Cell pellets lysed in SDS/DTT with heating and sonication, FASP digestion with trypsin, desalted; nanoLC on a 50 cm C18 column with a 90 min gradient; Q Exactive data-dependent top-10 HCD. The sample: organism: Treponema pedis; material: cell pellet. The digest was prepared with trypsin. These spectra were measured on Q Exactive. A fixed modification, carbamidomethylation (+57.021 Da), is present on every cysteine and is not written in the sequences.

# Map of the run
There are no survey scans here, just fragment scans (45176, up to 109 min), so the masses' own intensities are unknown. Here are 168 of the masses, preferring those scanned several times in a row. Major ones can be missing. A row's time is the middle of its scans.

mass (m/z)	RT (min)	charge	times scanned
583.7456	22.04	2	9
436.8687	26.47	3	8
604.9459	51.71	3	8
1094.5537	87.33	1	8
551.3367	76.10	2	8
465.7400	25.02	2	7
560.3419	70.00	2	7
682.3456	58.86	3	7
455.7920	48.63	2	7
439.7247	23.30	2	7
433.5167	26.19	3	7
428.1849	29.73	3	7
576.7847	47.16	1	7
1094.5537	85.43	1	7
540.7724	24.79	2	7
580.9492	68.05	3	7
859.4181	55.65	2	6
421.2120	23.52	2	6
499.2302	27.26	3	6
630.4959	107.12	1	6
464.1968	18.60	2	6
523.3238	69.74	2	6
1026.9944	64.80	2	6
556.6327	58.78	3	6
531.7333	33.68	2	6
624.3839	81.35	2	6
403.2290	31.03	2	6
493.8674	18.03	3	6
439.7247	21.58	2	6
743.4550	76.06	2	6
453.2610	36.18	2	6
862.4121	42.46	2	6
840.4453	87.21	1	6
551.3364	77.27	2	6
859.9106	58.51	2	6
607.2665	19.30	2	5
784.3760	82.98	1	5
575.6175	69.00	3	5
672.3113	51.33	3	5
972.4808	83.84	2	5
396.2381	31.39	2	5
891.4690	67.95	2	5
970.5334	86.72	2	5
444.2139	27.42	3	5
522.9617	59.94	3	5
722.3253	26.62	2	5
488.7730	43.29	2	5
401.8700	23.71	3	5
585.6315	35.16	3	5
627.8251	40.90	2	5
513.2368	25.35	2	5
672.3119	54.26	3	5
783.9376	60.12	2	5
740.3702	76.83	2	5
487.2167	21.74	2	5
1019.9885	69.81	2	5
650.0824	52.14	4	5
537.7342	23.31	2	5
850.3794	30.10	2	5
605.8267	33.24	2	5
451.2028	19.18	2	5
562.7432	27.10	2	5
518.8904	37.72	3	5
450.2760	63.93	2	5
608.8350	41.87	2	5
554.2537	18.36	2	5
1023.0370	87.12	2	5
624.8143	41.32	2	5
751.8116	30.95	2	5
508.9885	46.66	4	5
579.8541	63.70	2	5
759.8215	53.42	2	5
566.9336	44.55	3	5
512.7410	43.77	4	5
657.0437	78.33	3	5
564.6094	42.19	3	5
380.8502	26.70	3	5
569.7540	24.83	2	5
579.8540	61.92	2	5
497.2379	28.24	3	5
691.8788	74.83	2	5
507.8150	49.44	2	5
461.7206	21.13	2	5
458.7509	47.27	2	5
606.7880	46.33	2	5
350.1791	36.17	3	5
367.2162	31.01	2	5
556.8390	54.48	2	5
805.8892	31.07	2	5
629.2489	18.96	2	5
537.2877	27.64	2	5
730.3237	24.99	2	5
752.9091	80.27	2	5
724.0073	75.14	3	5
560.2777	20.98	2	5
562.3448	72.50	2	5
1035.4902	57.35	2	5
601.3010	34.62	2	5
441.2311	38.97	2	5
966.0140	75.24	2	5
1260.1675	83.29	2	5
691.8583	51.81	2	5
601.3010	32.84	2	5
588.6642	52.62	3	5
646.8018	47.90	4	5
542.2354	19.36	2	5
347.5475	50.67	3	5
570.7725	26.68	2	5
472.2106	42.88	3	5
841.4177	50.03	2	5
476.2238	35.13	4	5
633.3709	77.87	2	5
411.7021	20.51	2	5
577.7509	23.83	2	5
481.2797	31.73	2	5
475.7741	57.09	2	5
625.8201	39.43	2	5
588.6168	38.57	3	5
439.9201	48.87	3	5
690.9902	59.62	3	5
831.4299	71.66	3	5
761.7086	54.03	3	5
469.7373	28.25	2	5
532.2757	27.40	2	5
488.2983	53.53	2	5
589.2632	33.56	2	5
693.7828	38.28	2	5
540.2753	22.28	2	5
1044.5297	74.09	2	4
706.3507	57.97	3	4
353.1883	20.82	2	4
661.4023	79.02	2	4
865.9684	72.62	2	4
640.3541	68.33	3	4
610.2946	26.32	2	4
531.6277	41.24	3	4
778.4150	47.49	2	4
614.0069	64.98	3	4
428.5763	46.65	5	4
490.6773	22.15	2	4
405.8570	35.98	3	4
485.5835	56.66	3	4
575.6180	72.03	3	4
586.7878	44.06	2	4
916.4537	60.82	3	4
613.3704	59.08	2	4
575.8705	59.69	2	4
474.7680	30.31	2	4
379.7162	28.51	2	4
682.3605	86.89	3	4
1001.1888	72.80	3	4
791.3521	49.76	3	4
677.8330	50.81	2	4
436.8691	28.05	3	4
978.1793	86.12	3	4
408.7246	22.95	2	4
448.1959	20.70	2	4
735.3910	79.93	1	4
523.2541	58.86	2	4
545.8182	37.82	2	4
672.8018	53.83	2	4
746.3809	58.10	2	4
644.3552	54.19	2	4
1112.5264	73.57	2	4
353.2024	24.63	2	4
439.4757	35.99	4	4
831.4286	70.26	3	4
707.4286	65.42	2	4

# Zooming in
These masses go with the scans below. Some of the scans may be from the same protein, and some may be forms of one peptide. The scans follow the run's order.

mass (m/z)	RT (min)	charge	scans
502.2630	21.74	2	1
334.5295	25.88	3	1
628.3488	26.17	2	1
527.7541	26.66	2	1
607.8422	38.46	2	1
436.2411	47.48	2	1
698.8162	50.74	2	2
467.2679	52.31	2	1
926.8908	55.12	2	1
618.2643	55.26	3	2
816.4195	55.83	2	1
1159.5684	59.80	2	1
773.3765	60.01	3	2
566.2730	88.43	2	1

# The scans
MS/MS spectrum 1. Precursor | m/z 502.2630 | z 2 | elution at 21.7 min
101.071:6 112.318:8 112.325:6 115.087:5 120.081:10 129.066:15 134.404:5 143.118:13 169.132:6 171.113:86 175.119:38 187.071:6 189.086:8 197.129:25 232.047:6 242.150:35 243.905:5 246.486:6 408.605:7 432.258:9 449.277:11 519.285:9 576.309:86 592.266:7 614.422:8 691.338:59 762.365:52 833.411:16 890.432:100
What each peak is: GA-28 internal at 101.071, GA internal at 129.066, a2 at 143.118, b2 at 171.113, y1 at 175.119, AD internal at 187.071, b3 at 242.150, y4 at 432.258, y5 at 519.285, y6 at 576.309, y7 at 691.338, y9 at 833.411, y10 at 890.432
Matches:
* LGAADGSSAVR - confident

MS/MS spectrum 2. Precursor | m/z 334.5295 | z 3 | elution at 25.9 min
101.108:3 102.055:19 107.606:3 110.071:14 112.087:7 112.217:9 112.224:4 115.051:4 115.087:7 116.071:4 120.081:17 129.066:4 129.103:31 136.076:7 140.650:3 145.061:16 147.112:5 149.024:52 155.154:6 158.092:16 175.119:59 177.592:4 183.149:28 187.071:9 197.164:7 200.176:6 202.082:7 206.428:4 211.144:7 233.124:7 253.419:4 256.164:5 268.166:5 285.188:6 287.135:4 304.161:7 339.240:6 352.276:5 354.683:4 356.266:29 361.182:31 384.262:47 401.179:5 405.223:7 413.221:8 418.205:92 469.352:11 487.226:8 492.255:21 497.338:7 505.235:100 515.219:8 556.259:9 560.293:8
What each peak is: a1 at 101.108, imm(E) at 102.055, imm(R-17) at 112.087, GG internal at 115.051, SG internal at 145.061, y1-17 at 158.092, y1 at 175.119, GE internal at 187.071, a2 at 200.176, SGG internal at 202.082, b2-17 at 211.144, VGV internal at 256.164, b3-17 at 268.166, b3 at 285.188, y2-17 at 287.135, y2 at 304.161, a4 at 356.266, y3 at 361.182, b4 at 384.262, y4-17 at 401.179, b9-18^2 at 405.223, y4 at 418.205, a5 at 469.352, y5-18 at 487.226, b5 at 497.338, y5 at 505.235
Matches:
* KVGVLSGGER - confident

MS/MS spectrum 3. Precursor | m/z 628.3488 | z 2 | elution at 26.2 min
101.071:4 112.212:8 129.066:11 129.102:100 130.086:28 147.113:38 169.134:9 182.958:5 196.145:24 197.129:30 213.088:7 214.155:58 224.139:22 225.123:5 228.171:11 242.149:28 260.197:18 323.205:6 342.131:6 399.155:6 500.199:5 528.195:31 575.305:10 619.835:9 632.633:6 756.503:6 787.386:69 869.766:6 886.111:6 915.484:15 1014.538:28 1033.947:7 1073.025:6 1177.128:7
What each peak is: a1 at 101.071, y1-18 at 129.102, y1-17 at 130.086, y1 at 147.113, PD internal at 213.088, a2 at 214.155, b2-18 at 224.139, b2-17 at 225.123, VK internal at 228.171, b2 at 242.149, y2 at 260.197, b3-18 at 323.205, PDE internal at 342.131, PDEG internal at 399.155, PDEGE internal at 528.195, y5 at 575.305, precursor-17^2 at 619.835, y7 at 787.386, y8 at 915.484, y9 at 1014.538
Matches:
* QIVKPDEGEIK - confident

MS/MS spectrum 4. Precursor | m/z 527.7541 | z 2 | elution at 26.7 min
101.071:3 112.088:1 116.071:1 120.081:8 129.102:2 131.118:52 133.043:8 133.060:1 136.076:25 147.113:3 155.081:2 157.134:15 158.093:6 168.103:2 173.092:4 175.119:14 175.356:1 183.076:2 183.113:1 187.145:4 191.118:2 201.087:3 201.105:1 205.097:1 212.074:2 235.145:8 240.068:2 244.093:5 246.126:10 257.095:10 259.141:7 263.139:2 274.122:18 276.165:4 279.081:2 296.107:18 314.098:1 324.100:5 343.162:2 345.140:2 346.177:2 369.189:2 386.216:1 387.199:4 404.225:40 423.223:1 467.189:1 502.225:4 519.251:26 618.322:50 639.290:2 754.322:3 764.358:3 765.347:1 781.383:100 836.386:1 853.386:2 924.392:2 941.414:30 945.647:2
What each peak is: imm(Q) at 101.071, imm(R-17) at 112.088, imm(C(cam)) at 133.043, imm(Y) at 136.076, y1-17 at 158.093, y1 at 175.119, YV-28 internal at 235.145, DQ internal at 244.093, a2 at 246.126, y2-17 at 259.141, YV internal at 263.139, b2 at 274.122, y2 at 276.165, CY-28 internal at 296.107, CY internal at 324.100, VDQ internal at 343.162, DQT internal at 345.140, y3-18 at 386.216, y3-17 at 387.199, y3 at 404.225, y4-17 at 502.225, y4 at 519.251, y5 at 618.322, y6-17 at 764.358, y6 at 781.383, y7-17 at 924.392, y7 at 941.414
Matches:
* LCYVDQTR - confident

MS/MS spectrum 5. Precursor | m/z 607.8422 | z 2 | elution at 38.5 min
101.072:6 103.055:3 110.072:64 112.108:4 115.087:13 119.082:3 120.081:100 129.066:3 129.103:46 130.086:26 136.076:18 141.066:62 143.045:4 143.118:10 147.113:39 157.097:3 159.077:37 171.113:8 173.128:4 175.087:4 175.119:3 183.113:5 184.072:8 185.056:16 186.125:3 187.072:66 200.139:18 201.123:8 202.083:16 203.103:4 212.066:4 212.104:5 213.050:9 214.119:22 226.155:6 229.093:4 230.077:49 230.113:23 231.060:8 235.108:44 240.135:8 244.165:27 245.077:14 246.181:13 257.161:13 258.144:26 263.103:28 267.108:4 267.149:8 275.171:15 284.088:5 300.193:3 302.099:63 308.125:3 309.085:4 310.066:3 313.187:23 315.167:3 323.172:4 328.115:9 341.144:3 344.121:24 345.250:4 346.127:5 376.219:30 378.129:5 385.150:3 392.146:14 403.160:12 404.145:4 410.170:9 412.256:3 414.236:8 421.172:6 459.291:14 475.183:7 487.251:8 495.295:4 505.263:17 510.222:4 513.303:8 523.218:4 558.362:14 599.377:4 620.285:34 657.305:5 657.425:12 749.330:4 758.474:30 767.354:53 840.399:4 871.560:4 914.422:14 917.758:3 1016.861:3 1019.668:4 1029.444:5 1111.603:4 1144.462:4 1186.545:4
What each peak is: y1-18 at 129.103, y1-17 at 130.086, y1 at 147.113, a2 at 202.083, b2-18 at 212.066, b2-17 at 213.050, b2 at 230.077, y2 at 246.181, b3 at 344.121, y3 at 345.250, y4 at 459.291, y5 at 558.362, y6 at 657.425, y7 at 758.474, y8 at 871.560
Matches:
* NDNITVVNVVK - confident

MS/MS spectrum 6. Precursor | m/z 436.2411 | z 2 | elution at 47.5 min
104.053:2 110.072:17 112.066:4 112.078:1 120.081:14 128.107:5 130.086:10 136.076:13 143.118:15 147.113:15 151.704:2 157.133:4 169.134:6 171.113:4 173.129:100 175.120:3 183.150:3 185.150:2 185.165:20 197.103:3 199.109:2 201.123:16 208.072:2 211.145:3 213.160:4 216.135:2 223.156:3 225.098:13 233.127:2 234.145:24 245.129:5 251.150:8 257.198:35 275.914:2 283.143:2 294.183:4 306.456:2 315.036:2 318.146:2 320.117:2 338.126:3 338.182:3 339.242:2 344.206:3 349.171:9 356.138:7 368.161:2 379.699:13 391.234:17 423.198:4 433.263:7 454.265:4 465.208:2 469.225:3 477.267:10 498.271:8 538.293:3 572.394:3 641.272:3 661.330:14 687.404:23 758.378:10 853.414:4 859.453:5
What each peak is: imm(F) at 120.081, y1-17 at 130.086, imm(Y) at 136.076, a2 at 143.118, y1 at 147.113, b2 at 171.113, y2 at 294.183, y3 at 391.234
Matches:
* AVYFPFK - likely
Further peaks fit a co-eluting peptide: SLVLMSHLGDPLKDSK/4 at m/z 435.74, with b2 at 201.123, y2 at 234.145, y3 at 349.171, y4 at 477.267, y6 at 687.404, y8 at 859.453

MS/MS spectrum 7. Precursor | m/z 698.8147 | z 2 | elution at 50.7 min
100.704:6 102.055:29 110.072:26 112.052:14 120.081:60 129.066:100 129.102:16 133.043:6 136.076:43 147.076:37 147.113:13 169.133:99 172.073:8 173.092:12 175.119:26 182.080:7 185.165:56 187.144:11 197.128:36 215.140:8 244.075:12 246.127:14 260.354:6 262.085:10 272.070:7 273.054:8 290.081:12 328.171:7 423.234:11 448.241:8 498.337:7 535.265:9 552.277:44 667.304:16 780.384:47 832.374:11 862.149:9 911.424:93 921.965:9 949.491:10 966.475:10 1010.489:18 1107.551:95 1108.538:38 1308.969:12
What each peak is: a1 at 102.055, imm(F) at 120.081, imm(C(cam)) at 133.043, PV-28 internal at 169.133, y1 at 175.119, PV internal at 197.128, a2 at 262.085, b2-18 at 272.070, b2 at 290.081, y3 at 423.234, y4 at 552.277, y5 at 667.304, y6 at 780.384, y7 at 911.424, y8 at 1010.489, y9 at 1107.551
Matches:
* ECPVMLDEFTR - confident

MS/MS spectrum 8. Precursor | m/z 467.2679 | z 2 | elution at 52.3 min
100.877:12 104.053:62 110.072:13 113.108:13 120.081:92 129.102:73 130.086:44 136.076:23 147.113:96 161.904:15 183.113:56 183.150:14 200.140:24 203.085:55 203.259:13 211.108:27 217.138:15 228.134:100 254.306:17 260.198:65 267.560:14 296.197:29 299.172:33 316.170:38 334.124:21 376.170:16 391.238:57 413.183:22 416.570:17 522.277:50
What each peak is: imm(M) at 104.053, y1-18 at 129.102, y1-17 at 130.086, y1 at 147.113, a2 at 200.140, AM internal at 203.085, b2-17 at 211.108, b2 at 228.134, y2 at 260.198, NLA internal at 299.172, LAM internal at 316.170, AMM internal at 334.124, MML internal at 376.170, y3 at 391.238, y4 at 522.277
Matches:
* LNLAMMLK - confident

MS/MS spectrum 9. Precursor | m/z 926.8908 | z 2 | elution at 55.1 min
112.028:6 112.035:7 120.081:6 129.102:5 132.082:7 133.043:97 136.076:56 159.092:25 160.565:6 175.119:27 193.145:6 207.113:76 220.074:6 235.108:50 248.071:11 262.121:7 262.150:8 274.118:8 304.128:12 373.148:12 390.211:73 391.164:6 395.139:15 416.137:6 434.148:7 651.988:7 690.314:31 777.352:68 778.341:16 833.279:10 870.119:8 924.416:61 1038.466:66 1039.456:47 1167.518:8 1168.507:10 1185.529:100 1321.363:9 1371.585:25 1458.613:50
What each peak is: imm(F) at 120.081, imm(C(cam)) at 133.043, imm(Y) at 136.076, imm(W) at 159.092, y1 at 175.119, a2 at 207.113, CS-28 internal at 220.074, b2 at 235.108, CS internal at 248.071, y2 at 262.150, SW internal at 274.118, y3 at 390.211, b3 at 395.139, CSW-18 internal at 416.137, CSW internal at 434.148, y6 at 690.314, y7 at 777.352, y8 at 924.416, y9 at 1038.466, y10-18 at 1167.518, y10-17 at 1168.507, y10 at 1185.529, y11 at 1371.585, y12 at 1458.613
Matches:
* AYCSWFNFSGQDQSR - confident

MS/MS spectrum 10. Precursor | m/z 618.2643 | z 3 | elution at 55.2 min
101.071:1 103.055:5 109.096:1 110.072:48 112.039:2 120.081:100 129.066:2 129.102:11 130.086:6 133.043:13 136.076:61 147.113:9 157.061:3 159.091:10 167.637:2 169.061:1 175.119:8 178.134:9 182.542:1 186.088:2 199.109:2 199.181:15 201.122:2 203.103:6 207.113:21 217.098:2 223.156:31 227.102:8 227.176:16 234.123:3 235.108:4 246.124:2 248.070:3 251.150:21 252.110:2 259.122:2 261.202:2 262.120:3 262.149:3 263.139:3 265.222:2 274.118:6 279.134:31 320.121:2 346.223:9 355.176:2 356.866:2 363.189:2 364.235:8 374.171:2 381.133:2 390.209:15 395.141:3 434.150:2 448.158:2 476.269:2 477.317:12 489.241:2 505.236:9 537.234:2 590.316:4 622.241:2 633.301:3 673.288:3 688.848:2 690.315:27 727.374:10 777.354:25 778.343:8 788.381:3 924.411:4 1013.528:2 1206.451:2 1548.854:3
The same neutral mass as scan 9, at another charge and at about the same time. The peaks in common include that scan's b2, b3, y1, y2, y3, y6, y7 and y8.
What each peak is: imm(Q) at 101.071, imm(F) at 120.081, imm(C(cam)) at 133.043, imm(Y) at 136.076, imm(W) at 159.091, y1 at 175.119, GQ internal at 186.088, a2 at 207.113, b2-18 at 217.098, FN-28 internal at 234.123, b2 at 235.108, SW-28 internal at 246.124, CS internal at 248.070, FN internal at 262.120, y2 at 262.149, SW internal at 274.118, y3 at 390.209, b3 at 395.141, CSW internal at 434.150, y4 at 505.236, y5 at 633.301, y6-17 at 673.288, y6 at 690.315, y7 at 777.354, y8 at 924.411
Matches:
* AYCSWFNFSGQDQSR - confident

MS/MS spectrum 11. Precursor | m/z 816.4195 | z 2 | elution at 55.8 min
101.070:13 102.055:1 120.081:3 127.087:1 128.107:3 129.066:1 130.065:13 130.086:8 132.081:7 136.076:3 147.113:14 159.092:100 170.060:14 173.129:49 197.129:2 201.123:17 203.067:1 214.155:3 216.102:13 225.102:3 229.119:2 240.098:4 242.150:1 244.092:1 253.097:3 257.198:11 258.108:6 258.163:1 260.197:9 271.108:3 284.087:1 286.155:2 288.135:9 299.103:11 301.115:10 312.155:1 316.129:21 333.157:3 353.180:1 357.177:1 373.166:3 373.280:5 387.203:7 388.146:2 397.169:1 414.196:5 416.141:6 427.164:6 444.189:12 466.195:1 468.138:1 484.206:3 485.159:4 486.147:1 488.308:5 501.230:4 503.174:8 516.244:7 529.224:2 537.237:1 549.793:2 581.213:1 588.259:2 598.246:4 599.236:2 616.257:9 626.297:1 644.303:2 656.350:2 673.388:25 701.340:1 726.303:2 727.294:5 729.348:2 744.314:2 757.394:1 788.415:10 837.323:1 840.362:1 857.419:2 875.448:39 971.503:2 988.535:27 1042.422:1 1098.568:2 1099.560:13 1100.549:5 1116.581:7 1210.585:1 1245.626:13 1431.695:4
What each peak is: imm(Q) at 101.070, imm(E) at 102.055, y1-17 at 130.086, y1 at 147.113, imm(W) at 159.092, a2 at 173.129, b2 at 201.123, SD internal at 203.067, QL-28 internal at 214.155, DI internal at 229.119, EQ-18 internal at 240.098, QL internal at 242.150, QD internal at 244.092, EQ internal at 258.108, y2 at 260.197, VW internal at 286.155, WE-28 internal at 288.135, DGQ internal at 301.115, WE internal at 316.129, QDI internal at 357.177, y3 at 373.280, b3 at 387.203, SDGQ internal at 388.146, GQDI internal at 414.196, DGQD internal at 416.141, WEQ internal at 444.189, y4 at 488.308, b4 at 516.244, y10-18^2 at 549.793, b5-18 at 626.297, b5 at 644.303, y6 at 673.388, b6 at 757.394, y7 at 788.415, y8 at 875.448, y9-17 at 971.503, y9 at 988.535, y10-17 at 1099.560, y10 at 1116.581, y11 at 1245.626
Matches:
* TVWEQLSDGQDIIK - confident

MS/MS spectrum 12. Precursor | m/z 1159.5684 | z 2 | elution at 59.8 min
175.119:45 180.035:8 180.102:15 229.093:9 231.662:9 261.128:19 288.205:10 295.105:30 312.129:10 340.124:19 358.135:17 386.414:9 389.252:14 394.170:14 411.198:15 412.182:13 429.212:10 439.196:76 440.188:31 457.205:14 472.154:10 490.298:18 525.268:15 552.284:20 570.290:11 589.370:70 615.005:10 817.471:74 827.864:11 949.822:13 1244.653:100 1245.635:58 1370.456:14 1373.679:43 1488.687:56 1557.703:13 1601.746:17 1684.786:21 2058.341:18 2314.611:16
What each peak is: y1 at 175.119, GGN internal at 229.093, LM(+15.99) internal at 261.128, y2 at 288.205, b4-18 at 340.124, b4 at 358.135, y3 at 389.252, a5 at 429.212, b5-18 at 439.196, b5 at 457.205, y4 at 490.298, b6-18 at 552.284, b6 at 570.290, y5 at 589.370, y7 at 817.471, y11 at 1244.653, y12 at 1373.679
Matches:
* EGGNVLM(+15.99)LDEPTNDLDVTTLR - confident

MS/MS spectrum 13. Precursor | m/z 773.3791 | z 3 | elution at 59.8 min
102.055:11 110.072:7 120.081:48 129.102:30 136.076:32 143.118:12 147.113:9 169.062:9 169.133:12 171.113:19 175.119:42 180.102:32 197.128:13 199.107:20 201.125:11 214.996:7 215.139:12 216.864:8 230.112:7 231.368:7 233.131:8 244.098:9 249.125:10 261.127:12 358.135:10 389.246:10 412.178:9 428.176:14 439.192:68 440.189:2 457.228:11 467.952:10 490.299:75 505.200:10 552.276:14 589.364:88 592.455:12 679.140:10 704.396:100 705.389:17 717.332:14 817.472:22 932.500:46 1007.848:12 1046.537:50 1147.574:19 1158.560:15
The same neutral mass as scan 12, in a different charge state and at about the same time. Recurring here: that scan's b4, y1, y3, y4, y5 and y7.
What each peak is: a1 at 102.055, b2-18 at 169.062, PT-28 internal at 171.113, y1 at 175.119, TL-18 internal at 197.128, PT internal at 199.107, TL internal at 215.139, LM(+15.99)-28 internal at 233.131, b3 at 244.098, LM(+15.99) internal at 261.127, b4 at 358.135, y3 at 389.246, PTND internal at 428.176, b5-18 at 439.192, y4 at 490.299, b6-18 at 552.276, y5 at 589.364, y6 at 704.396, b7 at 717.332, y7 at 817.472, y8 at 932.500, y9 at 1046.537, y10 at 1147.574
Matches:
* EGGNVLM(+15.99)LDEPTNDLDVTTLR - confident

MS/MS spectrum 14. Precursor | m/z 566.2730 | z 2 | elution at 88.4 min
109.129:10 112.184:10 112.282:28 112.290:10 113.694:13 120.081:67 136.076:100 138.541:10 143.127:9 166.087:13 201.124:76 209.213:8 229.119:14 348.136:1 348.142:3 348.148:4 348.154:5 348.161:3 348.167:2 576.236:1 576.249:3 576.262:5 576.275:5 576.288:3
What each peak is: imm(F) at 120.081, imm(Y) at 136.076, y1 at 166.087, a2 at 201.124, b2 at 229.119, AEF internal at 348.154, b5 at 576.262
Matches:
* DIAEFIYNF - probable

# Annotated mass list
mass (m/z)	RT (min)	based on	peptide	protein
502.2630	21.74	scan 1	LGAADGSSAVR	ettA
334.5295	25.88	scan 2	KVGVLSGGER	ettA
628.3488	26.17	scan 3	QIVKPDEGEIK	ettA
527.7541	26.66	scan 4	LCYVDQTR	ettA
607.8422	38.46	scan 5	NDNITVVNVVK	Lipoprotein (S5ZSA0)
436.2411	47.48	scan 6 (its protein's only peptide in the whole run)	AVYFPFK (uncertain)	purN, if the peptide is right (rests on one peptide)
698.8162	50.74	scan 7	ECPVMLDEFTR	Lipoprotein (S5ZSA0)
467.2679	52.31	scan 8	LNLAMMLK	ettA
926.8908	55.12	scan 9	AYCSWFNFSGQDQSR	ettA
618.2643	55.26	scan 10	AYCSWFNFSGQDQSR	ettA
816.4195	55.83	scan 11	TVWEQLSDGQDIIK	ettA
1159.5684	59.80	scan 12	EGGNVLM(+15.99)LDEPTNDLDVTTLR	ettA
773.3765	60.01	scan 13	EGGNVLM(+15.99)LDEPTNDLDVTTLR	ettA
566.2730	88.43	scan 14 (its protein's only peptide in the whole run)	DIAEFIYNF	Glycosyl transferase family protein (S6A0W8) (rests on one peptide)

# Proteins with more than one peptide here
- Scans 1, 2, 3, 4, 8, 9, 10, 11, 12 and 13: 8 peptides of Energy-dependent translational throttle protein EttA (ettA, S5ZVB3, Treponema pedis). These scans cover residues 391-401, 408-415, 423-447, 453-477 and 480-508 of its 582 residues.
- Scans 5 and 7: 2 peptides of Lipoprotein (TPE_0454, S5ZSA0, Treponema pedis). These scans cover residues 53-63 and 121-131 of its 148 residues.